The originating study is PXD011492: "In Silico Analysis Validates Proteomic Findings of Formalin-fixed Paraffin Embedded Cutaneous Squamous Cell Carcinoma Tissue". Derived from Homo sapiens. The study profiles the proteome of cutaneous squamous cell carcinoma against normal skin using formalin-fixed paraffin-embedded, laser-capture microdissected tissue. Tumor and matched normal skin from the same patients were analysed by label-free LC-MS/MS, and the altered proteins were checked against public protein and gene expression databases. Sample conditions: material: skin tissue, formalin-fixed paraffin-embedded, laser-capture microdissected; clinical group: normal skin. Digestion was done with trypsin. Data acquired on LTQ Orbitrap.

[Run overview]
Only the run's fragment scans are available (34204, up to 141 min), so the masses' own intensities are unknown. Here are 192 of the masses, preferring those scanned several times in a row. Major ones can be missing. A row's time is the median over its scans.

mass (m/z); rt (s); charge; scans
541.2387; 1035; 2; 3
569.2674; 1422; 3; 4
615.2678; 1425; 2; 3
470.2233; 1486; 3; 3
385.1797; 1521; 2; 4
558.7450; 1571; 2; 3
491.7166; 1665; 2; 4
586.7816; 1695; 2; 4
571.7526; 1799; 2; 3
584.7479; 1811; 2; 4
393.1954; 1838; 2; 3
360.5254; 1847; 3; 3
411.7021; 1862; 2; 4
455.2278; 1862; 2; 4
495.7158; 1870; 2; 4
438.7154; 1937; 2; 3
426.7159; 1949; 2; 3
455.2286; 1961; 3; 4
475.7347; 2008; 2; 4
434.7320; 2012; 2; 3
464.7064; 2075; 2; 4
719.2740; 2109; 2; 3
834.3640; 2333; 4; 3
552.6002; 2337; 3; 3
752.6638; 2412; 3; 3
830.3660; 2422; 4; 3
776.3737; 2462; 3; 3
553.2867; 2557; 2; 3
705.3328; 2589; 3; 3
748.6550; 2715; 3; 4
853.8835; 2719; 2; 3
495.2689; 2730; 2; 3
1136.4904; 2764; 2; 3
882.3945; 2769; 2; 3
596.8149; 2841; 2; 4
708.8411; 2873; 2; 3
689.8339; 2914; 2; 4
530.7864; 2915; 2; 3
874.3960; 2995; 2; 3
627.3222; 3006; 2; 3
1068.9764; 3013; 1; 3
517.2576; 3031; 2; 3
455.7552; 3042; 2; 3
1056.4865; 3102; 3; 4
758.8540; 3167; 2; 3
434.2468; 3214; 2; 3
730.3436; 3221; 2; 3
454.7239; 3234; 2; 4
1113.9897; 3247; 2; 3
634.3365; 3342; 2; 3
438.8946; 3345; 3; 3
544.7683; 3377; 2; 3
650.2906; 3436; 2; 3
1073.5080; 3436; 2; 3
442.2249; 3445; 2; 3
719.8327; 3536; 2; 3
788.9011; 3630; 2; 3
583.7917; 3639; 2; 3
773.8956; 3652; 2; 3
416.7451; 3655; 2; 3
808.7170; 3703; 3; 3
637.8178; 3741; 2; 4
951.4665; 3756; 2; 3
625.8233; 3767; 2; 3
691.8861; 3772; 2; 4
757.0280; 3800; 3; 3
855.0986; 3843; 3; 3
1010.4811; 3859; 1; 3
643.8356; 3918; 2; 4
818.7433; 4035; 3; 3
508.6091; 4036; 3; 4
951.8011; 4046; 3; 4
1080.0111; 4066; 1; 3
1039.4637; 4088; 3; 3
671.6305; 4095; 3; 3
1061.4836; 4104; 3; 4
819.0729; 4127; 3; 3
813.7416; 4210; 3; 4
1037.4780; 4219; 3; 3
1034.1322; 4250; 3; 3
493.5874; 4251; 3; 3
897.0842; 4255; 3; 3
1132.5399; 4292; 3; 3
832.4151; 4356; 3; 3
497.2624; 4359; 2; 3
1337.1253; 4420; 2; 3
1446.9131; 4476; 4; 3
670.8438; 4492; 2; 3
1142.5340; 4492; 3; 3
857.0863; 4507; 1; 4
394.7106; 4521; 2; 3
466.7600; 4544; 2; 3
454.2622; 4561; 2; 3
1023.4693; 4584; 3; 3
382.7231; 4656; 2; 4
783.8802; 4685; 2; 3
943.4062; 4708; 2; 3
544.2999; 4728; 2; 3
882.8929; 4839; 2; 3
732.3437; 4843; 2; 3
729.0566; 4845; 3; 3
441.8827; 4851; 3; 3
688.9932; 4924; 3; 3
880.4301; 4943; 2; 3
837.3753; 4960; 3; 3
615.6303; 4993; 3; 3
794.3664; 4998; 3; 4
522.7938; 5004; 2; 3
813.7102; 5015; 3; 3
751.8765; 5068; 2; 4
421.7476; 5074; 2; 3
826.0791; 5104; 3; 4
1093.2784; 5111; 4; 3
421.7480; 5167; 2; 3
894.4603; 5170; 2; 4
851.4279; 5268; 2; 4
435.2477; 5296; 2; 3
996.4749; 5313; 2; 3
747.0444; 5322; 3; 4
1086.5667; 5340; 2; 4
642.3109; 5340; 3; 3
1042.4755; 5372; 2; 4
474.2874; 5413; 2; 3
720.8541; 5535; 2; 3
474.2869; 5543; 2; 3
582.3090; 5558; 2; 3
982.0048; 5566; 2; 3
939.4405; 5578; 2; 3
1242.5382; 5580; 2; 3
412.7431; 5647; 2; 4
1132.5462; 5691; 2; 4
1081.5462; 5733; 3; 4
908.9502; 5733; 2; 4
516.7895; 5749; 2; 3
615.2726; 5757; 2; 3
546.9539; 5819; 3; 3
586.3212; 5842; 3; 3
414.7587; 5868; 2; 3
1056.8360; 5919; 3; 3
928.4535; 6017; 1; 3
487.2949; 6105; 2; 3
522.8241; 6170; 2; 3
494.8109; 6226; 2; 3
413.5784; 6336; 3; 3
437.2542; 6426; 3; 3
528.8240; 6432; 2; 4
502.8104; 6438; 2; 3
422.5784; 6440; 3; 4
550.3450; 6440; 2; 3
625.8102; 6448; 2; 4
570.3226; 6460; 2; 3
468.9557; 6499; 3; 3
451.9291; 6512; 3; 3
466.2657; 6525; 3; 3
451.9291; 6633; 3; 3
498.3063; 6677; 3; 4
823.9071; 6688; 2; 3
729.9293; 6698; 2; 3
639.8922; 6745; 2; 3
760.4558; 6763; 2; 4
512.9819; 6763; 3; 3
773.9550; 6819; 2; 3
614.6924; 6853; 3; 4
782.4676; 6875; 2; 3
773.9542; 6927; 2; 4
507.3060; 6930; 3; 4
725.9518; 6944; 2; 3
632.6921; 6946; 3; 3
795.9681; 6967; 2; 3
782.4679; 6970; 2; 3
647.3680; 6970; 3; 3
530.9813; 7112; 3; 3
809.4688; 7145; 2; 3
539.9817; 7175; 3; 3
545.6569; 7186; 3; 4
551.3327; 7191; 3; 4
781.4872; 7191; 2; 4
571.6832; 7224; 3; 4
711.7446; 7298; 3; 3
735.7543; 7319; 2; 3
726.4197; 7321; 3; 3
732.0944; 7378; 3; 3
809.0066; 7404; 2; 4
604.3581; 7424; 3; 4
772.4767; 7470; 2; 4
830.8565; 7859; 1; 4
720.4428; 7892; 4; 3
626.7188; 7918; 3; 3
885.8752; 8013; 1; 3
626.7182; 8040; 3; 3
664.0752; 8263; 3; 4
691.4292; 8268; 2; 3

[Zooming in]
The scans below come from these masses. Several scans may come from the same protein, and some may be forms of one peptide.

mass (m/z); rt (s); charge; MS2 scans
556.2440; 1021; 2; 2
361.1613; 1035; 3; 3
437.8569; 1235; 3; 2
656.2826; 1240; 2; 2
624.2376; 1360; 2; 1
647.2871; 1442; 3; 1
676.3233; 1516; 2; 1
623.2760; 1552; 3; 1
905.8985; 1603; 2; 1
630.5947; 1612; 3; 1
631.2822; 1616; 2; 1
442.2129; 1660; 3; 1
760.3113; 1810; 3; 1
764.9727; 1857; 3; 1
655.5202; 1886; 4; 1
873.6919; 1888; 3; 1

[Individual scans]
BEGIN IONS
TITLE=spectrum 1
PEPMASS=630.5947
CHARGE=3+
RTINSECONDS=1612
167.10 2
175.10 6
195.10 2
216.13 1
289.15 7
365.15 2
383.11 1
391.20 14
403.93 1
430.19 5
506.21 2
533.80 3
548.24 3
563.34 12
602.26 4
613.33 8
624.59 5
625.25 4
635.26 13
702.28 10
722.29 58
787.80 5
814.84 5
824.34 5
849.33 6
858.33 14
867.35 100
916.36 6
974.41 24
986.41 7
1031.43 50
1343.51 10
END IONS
Best hit: [Carbamidomethyl]-VSQDRDSEGHSEDSER (0.75)
Marked peaks:
m/z 216.13: a2
m/z 624.59: prec-H2O³⁺
m/z 635.26: y5
m/z 722.29: y6
m/z 849.33: b15-H2O²⁺
m/z 858.33: b15²⁺
m/z 867.35: y15²⁺
m/z 916.36: y8
m/z 974.41: b8
m/z 1031.43: b9

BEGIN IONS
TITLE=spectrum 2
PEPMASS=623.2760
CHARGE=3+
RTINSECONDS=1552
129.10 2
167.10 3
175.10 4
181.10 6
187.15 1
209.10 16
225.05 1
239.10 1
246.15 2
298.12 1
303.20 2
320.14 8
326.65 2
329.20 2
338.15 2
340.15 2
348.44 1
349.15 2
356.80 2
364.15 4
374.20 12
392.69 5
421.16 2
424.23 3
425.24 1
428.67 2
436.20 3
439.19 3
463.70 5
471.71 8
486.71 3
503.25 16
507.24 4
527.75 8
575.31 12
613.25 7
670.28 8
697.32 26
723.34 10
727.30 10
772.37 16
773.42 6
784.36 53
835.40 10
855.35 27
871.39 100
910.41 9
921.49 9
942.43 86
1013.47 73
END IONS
Best hit: HAETSSGGQAASSH[Carbamidomethyl]EQAR (0.70)
Marked peaks:
m/z 209.10: b2
m/z 246.15: y2
m/z 364.15: b8²⁺
m/z 392.69: y6²⁺
m/z 436.20: y7²⁺
m/z 439.19: b4
m/z 463.70: b10²⁺
m/z 471.71: y8²⁺
m/z 503.25: y4
m/z 507.24: y9²⁺
m/z 613.25: b6
m/z 670.28: b7
m/z 727.30: b8
m/z 784.36: y6
m/z 855.35: b9
m/z 871.39: y7
m/z 942.43: y8
m/z 1013.47: y9

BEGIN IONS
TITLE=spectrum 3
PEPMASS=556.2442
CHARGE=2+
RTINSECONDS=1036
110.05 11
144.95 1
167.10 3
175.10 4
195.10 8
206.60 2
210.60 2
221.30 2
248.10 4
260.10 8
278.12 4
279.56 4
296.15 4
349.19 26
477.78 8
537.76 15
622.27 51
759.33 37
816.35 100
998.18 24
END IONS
Best hit: ASHGHSADSSR (0.90)
Marked peaks:
m/z 349.19: y3
m/z 622.27: y6
m/z 759.33: y7
m/z 816.35: y8

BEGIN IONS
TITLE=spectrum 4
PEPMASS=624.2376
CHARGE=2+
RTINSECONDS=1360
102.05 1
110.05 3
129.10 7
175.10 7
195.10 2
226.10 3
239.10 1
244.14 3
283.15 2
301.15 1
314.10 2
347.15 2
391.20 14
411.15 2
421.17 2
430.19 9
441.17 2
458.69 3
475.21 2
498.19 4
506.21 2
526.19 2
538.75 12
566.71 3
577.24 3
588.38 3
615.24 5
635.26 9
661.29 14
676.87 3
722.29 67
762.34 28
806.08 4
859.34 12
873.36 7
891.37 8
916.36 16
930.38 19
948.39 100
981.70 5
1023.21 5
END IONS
Best hit: DSEGHSEDSER (0.99)
Marked peaks:
m/z 314.10: b3-H2O
m/z 391.20: y3
m/z 421.17: y7-H2O²⁺
m/z 458.69: y8²⁺
m/z 498.19: a5
m/z 506.21: y4
m/z 526.19: b5
m/z 566.71: y10²⁺
m/z 615.24: prec-H2O²⁺
m/z 635.26: y5
m/z 722.29: y6
m/z 859.34: y7
m/z 916.36: y8
Likely also present: GDKGETGEQGDR, 2+, precursor 624.77. Ions: b3 301.15, y6 661.29, y8 891.37, y9 948.39

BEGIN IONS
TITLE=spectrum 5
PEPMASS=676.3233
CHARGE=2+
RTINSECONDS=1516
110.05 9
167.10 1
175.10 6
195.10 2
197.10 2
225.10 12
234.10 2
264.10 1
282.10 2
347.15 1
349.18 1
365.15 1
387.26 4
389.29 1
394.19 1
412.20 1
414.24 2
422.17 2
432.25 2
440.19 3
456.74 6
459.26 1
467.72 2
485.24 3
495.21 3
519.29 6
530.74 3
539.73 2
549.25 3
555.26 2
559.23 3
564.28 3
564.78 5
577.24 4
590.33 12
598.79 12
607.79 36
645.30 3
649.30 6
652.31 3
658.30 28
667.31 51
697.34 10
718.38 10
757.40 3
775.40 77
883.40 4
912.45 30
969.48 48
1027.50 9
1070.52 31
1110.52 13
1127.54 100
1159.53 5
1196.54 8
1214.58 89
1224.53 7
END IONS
Best hit: HSGTGHGQASSAVR (0.99)
Marked peaks:
m/z 197.10: a2
m/z 225.10: b2
m/z 365.15: b4-H2O
m/z 414.24: y4-H2O
m/z 422.17: b5-H2O
m/z 432.25: y4
m/z 440.19: b5
m/z 456.74: y9²⁺
m/z 485.24: y10²⁺
m/z 495.21: b11-H2O²⁺
m/z 519.29: y5
m/z 530.74: b12-H2O²⁺
m/z 539.73: b12²⁺
m/z 549.25: a6
m/z 555.26: y12-H2O²⁺
m/z 559.23: b6-H2O
m/z 564.28: y12²⁺
m/z 577.24: b6
m/z 590.33: y6
m/z 598.79: y13-H2O²⁺
m/z 607.79: y13²⁺
m/z 667.31: prec-H2O²⁺
m/z 718.38: y7
m/z 757.40: y8-H2O
m/z 775.40: y8
m/z 912.45: y9
m/z 969.48: y10
m/z 1070.52: y11
m/z 1110.52: y12-NH3
m/z 1127.54: y12
m/z 1159.53: b13-H2O
m/z 1196.54: y13-H2O
m/z 1214.58: y13

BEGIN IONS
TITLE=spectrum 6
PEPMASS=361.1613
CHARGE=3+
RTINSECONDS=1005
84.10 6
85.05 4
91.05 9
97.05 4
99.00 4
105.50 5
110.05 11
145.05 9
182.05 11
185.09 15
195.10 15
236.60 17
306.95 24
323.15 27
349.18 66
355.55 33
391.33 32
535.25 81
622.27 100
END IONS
Best hit: AGHGHSADSSR (0.90)
Marked peaks:
m/z 323.15: b4
m/z 349.18: y3
m/z 535.25: y5
m/z 622.27: y6

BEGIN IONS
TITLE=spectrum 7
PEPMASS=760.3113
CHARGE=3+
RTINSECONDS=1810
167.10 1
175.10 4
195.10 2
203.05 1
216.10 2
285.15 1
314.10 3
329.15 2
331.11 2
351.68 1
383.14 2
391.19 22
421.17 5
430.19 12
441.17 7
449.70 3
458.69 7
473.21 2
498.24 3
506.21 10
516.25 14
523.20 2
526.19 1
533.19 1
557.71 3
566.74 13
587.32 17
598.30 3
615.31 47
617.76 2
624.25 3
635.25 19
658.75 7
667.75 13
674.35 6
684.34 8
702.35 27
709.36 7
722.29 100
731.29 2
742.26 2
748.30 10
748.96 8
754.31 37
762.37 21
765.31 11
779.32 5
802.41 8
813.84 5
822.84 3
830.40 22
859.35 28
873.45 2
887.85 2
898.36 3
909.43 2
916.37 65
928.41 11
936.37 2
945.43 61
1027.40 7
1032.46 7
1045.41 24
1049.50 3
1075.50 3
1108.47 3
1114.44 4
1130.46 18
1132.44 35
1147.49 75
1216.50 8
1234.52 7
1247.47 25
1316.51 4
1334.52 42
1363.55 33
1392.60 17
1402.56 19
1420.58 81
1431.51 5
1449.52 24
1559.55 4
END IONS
Against scan 4, the neutral mass is about 1031.45 Da heavier. The peaks in common include scan 4's y3, y4, y5, y6, y7, y8 and y8²⁺.
Best hit: RQGSSVSQDSDSEGHSEDSER (0.99)
Marked peaks:
m/z 351.68: b7²⁺
m/z 391.19: y3
m/z 421.17: y7-H2O²⁺
m/z 430.19: int. VSQD
m/z 458.69: y8²⁺
m/z 473.21: b9²⁺
m/z 498.24: b5-H2O
m/z 506.21: y4
m/z 516.25: b5
m/z 523.20: y9²⁺
m/z 587.32: a6
m/z 598.30: b6-NH3
m/z 615.31: b6
m/z 617.76: b12²⁺
m/z 624.25: y11²⁺
m/z 635.25: y5
m/z 658.75: y12-H2O²⁺
m/z 667.75: y12²⁺
m/z 674.35: a7
m/z 684.34: b7-H2O
m/z 702.35: b7
m/z 722.29: y6
m/z 754.31: prec-H2O³⁺
m/z 779.32: b15²⁺
m/z 802.41: a8
m/z 813.84: b16-H2O²⁺
m/z 822.84: b16²⁺
m/z 830.40: b8
m/z 859.35: y7
m/z 898.36: y8-H2O
m/z 916.37: y8
m/z 928.41: b9-NH3
m/z 936.37: b18-NH3²⁺
m/z 945.43: b9
m/z 1027.40: y9-H2O
m/z 1032.46: b10
m/z 1045.41: y9
m/z 1114.44: y10-H2O
m/z 1130.46: b11-NH3
m/z 1132.44: y10
m/z 1147.49: b11
m/z 1216.50: b12-H2O
m/z 1234.52: b12
m/z 1247.47: y11
m/z 1363.55: b13
m/z 1402.56: b14-H2O
m/z 1420.58: b14
m/z 1431.51: y13-H2O
m/z 1449.52: y13
m/z 1559.55: y14-H2O

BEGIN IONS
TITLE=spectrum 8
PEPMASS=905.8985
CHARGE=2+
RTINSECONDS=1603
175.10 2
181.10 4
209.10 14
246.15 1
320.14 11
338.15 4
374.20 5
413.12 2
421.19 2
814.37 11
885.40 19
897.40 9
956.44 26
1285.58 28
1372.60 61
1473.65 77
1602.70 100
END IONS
Best hit: HAETSSGGQAASSHEQAR (0.90)
Marked peaks:
m/z 209.10: b2
m/z 246.15: y2
m/z 814.37: y7
m/z 885.40: y8
m/z 956.44: y9
m/z 1285.58: y13
m/z 1372.60: y14
m/z 1473.65: y15
m/z 1602.70: y16

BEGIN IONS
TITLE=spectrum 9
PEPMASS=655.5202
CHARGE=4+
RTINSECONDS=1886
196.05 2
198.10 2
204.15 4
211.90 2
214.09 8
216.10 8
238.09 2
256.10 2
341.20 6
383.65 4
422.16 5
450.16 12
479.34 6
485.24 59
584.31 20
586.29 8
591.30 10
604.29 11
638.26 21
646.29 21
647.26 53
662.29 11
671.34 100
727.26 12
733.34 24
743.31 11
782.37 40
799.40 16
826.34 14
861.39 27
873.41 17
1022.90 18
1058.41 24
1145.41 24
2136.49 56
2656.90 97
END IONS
Best hit: GSSGSQASDSEGHSENSDTQSVSGHGK (0.60)
Marked peaks:
m/z 341.20: y3
m/z 485.24: y5
m/z 584.31: y6
m/z 662.29: b8
m/z 671.34: y7
m/z 782.37: y8-NH3
m/z 799.40: y8

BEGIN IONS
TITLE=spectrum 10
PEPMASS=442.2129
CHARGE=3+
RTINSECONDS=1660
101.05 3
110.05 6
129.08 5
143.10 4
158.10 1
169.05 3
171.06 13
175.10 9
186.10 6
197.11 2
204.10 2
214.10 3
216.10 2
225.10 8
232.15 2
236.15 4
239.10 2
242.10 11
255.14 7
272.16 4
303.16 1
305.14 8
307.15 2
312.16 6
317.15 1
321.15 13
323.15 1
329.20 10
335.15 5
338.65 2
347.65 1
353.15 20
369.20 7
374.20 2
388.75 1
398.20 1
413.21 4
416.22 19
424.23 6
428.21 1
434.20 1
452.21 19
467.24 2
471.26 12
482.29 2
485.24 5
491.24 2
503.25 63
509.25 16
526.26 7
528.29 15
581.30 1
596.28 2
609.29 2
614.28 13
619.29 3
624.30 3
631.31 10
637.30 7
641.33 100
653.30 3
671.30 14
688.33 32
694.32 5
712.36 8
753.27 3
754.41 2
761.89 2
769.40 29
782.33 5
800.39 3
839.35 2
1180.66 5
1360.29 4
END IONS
Best hit: HSQVGQGQSSGPR (0.99)
Marked peaks:
m/z 197.11: a2
m/z 225.10: b2
m/z 255.14: y2-NH3
m/z 307.15: y6-H2O²⁺
m/z 329.20: y3
m/z 335.15: b3-H2O
m/z 353.15: b3
m/z 416.22: y4
m/z 424.23: a4
m/z 428.21: y9-H2O²⁺
m/z 434.20: b4-H2O
m/z 452.21: b4
m/z 485.24: y5-H2O
m/z 491.24: b5-H2O
m/z 503.25: y5
m/z 509.25: b5
m/z 614.28: y6-NH3
m/z 619.29: b6-H2O
m/z 631.31: y6
m/z 637.30: b6
m/z 671.30: y7-NH3
m/z 688.33: y7
m/z 694.32: b7

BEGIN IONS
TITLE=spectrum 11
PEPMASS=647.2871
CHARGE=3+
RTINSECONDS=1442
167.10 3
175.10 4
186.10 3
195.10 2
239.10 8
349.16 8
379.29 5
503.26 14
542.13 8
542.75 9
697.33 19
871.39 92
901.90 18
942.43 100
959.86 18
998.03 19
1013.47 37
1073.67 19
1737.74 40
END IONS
Best hit: HTQNSSSGQAASSH[Carbamidomethyl]EQAR (0.40)
Marked peaks:
m/z 349.16: b3-H2O
m/z 503.26: y4
m/z 697.33: y5
m/z 871.39: y7
m/z 901.90: y17²⁺
m/z 942.43: y8
m/z 1013.47: y9

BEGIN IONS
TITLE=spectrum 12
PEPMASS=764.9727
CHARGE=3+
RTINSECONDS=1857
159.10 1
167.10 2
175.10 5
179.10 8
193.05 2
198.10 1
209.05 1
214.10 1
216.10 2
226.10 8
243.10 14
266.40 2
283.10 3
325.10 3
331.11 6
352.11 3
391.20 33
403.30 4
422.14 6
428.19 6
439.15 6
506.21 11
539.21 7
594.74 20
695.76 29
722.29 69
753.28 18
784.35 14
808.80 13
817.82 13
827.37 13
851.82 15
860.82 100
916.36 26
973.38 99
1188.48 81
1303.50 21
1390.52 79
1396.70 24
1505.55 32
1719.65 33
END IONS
Best hit: NQGSSVSQDSDSQGH[Carbamidomethyl]SEDSER (0.40)
Marked peaks:
m/z 283.10: b3-NH3
m/z 391.20: y3
m/z 506.21: y4
m/z 594.74: y10²⁺
m/z 695.76: y12²⁺
m/z 722.29: y6
m/z 753.28: y13²⁺
m/z 808.80: y14-NH3²⁺
m/z 851.82: y15-H2O²⁺
m/z 860.82: y15²⁺
m/z 916.36: y7
m/z 973.38: y8
m/z 1188.48: y10
m/z 1303.50: y11
m/z 1390.52: y12
m/z 1505.55: y13

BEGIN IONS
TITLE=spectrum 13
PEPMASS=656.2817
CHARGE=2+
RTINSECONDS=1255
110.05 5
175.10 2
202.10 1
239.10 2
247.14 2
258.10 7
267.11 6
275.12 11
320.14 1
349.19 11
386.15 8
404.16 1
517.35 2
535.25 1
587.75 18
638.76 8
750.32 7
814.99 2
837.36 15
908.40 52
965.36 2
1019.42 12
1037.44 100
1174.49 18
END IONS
Best hit: HHEASSQADSSR (0.99)
Marked peaks:
m/z 267.11: int. HE
m/z 386.15: b3-H2O
m/z 404.16: b3
m/z 535.25: y5
m/z 587.75: y11²⁺
m/z 837.36: y8
m/z 908.40: y9
m/z 1019.42: y10-H2O
m/z 1037.44: y10

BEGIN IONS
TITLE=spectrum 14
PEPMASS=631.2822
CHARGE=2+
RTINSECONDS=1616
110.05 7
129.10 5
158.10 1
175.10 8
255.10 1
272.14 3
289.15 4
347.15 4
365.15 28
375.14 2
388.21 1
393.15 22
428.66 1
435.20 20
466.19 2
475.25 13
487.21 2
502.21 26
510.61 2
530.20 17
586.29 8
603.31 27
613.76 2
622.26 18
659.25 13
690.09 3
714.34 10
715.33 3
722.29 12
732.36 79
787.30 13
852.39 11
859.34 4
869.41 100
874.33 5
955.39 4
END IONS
Best hit: [Gln->pyro-Glu]-QGSHHEQSVNR (0.99)
Marked peaks:
m/z 365.15: a4
m/z 375.14: b4-H2O
m/z 393.15: b4
m/z 428.66: b8-H2O²⁺
m/z 435.20: y7²⁺
m/z 475.25: y4
m/z 487.21: b9²⁺
m/z 502.21: a5
m/z 530.20: b5
m/z 586.29: y5-NH3
m/z 603.31: y5
m/z 659.25: b6
m/z 714.34: y6-H2O
m/z 715.33: y6-NH3
m/z 732.36: y6
m/z 787.30: b7
m/z 852.39: y7-NH3
m/z 869.41: y7
m/z 874.33: b8
m/z 955.39: b9-H2O

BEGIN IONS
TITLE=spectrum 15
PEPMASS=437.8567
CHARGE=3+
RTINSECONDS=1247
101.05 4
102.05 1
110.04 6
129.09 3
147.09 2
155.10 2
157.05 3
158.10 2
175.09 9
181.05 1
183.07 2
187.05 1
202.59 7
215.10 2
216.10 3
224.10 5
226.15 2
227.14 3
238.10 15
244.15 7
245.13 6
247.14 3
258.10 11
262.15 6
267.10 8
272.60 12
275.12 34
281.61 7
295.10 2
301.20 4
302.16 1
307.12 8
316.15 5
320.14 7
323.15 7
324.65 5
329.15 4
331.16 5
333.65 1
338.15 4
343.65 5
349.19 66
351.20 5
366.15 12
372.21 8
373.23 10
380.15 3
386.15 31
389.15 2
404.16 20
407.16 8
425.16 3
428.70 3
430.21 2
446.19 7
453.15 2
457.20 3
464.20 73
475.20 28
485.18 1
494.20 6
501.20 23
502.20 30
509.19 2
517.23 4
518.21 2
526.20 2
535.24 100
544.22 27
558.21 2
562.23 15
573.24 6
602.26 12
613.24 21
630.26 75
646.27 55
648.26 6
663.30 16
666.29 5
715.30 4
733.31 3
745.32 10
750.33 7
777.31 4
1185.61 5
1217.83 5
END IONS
Best hit: HHEASSQADSSR (0.99)
Marked peaks:
m/z 175.09: y3²⁺
m/z 262.15: y2
m/z 323.15: y6-H2O²⁺
m/z 349.19: y3
m/z 386.15: b3-H2O
m/z 404.16: b3
m/z 446.19: y4-H2O
m/z 457.20: b4-H2O
m/z 464.20: y4
m/z 475.20: b4
m/z 517.23: y5-H2O
m/z 518.21: y5-NH3
m/z 535.24: y5
m/z 544.22: b5-H2O
m/z 562.23: b5
m/z 646.27: y6-NH3
m/z 663.30: y6
m/z 733.31: y7-NH3
m/z 750.33: y7
m/z 777.31: b7

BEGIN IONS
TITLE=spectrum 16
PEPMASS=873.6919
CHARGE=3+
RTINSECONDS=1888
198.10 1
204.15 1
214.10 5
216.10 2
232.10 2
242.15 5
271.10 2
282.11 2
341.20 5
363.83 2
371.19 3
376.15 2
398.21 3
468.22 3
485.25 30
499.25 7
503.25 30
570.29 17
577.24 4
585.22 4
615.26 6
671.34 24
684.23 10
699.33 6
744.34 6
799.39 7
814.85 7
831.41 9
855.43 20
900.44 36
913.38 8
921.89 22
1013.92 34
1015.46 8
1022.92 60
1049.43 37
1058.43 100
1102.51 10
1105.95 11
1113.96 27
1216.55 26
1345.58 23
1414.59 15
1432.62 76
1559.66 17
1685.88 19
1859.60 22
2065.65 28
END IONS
Best hit: GSSGSQASDSEGHSENSDTQSVSGHGK (0.90)
Marked peaks:
m/z 271.10: b4-H2O
m/z 341.20: y3
m/z 376.15: b5
m/z 398.21: y4
m/z 468.22: y5-NH3
m/z 485.25: y5
m/z 585.22: b13-H2O²⁺
m/z 671.34: y7
m/z 799.39: y8
m/z 900.44: y9
m/z 913.38: y18-NH3²⁺
m/z 921.89: y18²⁺
m/z 1013.92: y20-H2O²⁺
m/z 1015.46: y10
m/z 1022.92: y20²⁺
m/z 1049.43: y21-H2O²⁺
m/z 1058.43: y21²⁺
m/z 1102.51: y11
m/z 1113.96: y22-NH3²⁺
m/z 1216.55: y12
m/z 1345.58: y13
m/z 1414.59: y14-H2O
m/z 1432.62: y14

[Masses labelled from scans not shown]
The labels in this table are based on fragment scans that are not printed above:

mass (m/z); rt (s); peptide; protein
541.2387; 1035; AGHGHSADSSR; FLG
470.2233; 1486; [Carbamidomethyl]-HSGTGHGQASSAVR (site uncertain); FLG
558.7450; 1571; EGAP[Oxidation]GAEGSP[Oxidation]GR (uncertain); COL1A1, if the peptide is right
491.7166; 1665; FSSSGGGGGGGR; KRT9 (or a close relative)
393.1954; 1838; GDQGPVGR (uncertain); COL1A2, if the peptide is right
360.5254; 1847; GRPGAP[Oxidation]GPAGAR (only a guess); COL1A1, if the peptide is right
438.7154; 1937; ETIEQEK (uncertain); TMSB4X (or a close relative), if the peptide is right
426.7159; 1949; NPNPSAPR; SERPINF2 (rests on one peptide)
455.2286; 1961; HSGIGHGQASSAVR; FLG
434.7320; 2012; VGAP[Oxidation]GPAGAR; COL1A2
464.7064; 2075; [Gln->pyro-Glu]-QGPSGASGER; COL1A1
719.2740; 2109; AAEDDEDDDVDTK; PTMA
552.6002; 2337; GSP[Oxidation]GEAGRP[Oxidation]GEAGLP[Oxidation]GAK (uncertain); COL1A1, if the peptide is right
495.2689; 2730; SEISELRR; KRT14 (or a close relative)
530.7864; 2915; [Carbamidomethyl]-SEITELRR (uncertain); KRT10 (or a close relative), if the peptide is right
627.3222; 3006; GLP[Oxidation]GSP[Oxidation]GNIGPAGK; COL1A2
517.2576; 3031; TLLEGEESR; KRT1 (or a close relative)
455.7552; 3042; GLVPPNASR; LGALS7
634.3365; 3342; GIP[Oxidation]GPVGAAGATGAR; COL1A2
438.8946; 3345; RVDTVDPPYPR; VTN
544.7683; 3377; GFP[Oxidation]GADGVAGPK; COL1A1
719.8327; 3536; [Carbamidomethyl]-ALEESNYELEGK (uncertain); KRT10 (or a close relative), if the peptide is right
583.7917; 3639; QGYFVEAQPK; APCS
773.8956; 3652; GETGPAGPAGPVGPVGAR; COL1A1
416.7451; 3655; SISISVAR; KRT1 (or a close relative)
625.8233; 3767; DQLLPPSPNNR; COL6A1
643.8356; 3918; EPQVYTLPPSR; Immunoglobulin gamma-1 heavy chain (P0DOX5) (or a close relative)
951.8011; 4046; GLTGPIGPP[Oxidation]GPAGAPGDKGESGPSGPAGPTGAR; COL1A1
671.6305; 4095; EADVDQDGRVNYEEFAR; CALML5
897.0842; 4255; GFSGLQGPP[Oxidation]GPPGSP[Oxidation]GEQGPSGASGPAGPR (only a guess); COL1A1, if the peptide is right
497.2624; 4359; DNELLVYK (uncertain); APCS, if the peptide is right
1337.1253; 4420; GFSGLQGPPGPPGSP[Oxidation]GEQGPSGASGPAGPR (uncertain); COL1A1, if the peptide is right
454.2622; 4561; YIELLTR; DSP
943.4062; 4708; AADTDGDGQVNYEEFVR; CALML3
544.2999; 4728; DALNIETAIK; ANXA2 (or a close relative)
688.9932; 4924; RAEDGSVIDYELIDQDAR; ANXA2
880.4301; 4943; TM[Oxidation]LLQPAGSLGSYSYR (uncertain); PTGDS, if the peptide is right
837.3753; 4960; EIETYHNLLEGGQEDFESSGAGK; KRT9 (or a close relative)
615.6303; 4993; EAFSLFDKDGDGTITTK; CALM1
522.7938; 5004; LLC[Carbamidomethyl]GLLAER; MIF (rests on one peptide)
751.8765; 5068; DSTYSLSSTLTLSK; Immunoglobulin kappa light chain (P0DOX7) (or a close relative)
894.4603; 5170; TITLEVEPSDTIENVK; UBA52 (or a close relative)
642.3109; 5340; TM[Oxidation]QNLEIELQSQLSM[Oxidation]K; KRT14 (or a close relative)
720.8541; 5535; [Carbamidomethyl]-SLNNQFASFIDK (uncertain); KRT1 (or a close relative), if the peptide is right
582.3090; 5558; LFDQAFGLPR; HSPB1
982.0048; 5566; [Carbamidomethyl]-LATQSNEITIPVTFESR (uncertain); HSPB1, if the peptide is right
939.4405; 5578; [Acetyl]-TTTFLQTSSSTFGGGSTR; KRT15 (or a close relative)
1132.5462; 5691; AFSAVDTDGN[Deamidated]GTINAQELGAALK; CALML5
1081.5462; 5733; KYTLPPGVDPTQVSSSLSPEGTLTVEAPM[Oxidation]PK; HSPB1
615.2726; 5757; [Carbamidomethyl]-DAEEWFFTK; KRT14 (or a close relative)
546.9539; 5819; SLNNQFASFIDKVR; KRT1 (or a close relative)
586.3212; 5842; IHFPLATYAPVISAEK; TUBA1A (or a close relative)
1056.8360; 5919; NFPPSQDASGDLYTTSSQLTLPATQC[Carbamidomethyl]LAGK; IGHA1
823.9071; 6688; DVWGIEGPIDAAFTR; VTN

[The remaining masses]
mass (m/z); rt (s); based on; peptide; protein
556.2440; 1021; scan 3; ASHGHSADSSR; FLG
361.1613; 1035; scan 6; AGHGHSADSSR; FLG
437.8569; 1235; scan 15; HHEASSQADSSR; FLG
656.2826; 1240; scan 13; HHEASSQADSSR; FLG
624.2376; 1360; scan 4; DSEGHSEDSER; FLG
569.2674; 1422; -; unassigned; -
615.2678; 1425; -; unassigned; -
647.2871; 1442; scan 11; HTQNSSSGQAASSH[Carbamidomethyl]EQAR (only a guess); FLG, if the peptide is right
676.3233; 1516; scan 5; HSGTGHGQASSAVR; FLG
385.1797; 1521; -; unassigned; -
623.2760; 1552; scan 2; HAETSSGGQAASSH[Carbamidomethyl]EQAR (uncertain); FLG, if the peptide is right
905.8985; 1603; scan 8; HAETSSGGQAASSHEQAR; FLG
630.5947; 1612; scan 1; [Carbamidomethyl]-VSQDRDSEGHSEDSER (uncertain); FLG, if the peptide is right
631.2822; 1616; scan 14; [Gln->pyro-Glu]-QGSHHEQSVNR; FLG
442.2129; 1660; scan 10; HSQVGQGQSSGPR; FLG
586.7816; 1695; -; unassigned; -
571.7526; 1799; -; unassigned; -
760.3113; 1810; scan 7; RQGSSVSQDSDSEGHSEDSER; FLG
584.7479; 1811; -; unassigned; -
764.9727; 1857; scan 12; NQGSSVSQDSDSQGH[Carbamidomethyl]SEDSER (only a guess); FLG, if the peptide is right
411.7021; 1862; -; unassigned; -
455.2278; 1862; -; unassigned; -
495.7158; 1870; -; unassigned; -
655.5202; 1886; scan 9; GSSGSQASDSEGHSENSDTQSVSGHGK (uncertain); FLG, if the peptide is right
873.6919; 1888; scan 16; GSSGSQASDSEGHSENSDTQSVSGHGK; FLG
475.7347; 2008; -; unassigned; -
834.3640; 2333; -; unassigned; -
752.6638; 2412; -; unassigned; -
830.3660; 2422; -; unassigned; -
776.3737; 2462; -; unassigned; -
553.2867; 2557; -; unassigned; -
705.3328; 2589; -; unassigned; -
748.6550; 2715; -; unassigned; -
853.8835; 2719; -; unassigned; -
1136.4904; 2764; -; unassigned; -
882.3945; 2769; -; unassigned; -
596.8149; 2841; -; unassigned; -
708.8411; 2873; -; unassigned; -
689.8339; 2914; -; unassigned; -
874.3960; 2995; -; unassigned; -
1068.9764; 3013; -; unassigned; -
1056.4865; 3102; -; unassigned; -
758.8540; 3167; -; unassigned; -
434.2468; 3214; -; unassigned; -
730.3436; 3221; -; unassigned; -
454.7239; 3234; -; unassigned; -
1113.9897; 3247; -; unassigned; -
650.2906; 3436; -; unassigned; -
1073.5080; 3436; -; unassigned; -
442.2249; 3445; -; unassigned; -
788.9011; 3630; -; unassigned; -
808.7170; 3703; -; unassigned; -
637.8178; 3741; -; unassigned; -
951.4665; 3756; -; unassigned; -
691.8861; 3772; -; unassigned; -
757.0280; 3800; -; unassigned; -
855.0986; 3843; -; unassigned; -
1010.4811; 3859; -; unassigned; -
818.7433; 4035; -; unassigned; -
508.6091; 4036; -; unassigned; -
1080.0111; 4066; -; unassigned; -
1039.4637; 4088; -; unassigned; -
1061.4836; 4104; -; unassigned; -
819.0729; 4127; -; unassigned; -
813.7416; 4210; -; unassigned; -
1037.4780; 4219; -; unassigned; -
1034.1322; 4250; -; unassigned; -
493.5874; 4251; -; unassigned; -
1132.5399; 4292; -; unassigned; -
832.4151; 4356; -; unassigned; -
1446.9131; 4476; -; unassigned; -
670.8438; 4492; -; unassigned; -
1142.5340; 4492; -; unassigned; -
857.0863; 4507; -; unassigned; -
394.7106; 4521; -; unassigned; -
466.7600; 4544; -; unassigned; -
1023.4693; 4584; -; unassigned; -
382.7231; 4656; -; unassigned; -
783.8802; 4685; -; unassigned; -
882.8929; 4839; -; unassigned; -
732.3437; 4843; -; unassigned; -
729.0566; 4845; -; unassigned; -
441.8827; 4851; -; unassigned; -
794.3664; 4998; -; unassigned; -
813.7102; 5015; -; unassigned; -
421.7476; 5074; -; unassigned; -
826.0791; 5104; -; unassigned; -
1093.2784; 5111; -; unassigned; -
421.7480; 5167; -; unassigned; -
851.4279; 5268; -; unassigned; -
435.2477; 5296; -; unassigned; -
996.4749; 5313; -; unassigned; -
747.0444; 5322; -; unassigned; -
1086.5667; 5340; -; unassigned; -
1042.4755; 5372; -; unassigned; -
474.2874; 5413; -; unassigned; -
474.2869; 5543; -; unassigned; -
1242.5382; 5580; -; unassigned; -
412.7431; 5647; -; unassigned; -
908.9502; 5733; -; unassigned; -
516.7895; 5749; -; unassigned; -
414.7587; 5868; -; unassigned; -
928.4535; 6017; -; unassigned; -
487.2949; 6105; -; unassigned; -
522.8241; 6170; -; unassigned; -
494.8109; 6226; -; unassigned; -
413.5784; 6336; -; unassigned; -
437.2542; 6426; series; likely an ethoxylated polymer, in a series with steps of C2H4O; -
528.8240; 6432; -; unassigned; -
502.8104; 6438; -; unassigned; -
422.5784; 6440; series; likely an ethoxylated polymer, in a series with steps of C2H4O; -
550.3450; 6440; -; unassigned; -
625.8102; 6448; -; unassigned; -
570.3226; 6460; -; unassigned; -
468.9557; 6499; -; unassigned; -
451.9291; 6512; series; likely an ethoxylated polymer, in a series with steps of C2H4O; -
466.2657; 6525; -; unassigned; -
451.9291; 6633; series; likely an ethoxylated polymer, in a series with steps of C2H4O; -
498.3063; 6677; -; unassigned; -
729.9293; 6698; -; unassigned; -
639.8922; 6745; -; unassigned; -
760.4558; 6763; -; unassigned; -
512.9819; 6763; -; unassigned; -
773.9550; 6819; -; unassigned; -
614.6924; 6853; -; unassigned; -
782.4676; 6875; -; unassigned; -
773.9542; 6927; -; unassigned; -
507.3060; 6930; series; likely an ethoxylated polymer, in a series with steps of C2H4O; -
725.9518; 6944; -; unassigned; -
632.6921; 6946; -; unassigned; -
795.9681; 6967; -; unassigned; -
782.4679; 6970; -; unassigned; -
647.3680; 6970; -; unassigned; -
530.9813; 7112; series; likely an ethoxylated polymer, in a series with steps of C2H4O; -
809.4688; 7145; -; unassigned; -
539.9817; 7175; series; likely an ethoxylated polymer, in a series with steps of C2H4O; -
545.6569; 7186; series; likely an ethoxylated polymer, in a series with steps of C2H4O; -
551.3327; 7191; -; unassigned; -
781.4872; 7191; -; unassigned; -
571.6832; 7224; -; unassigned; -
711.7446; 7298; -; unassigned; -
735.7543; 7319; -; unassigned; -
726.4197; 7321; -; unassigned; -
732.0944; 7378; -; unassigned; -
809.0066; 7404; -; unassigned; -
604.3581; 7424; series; likely an ethoxylated polymer, in a series with steps of C2H4O; -
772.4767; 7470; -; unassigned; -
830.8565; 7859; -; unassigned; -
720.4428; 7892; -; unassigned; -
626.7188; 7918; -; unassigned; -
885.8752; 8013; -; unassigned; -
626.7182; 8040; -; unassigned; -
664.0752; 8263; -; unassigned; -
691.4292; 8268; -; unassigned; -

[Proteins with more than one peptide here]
- Scans 3, 4, 5, 6, 7, 8, 10, 13, 14, 15 and 16: 10 peptides of Filaggrin (FLG, P20930). These scans cover residues 302-312, 344-354, 416-442, 528-538, 588-612, 668-678, 722-735, 941-961 and 1009-1026 of its 4061 residues. Scans 1, 2, 9, 11 and 12 may belong here too.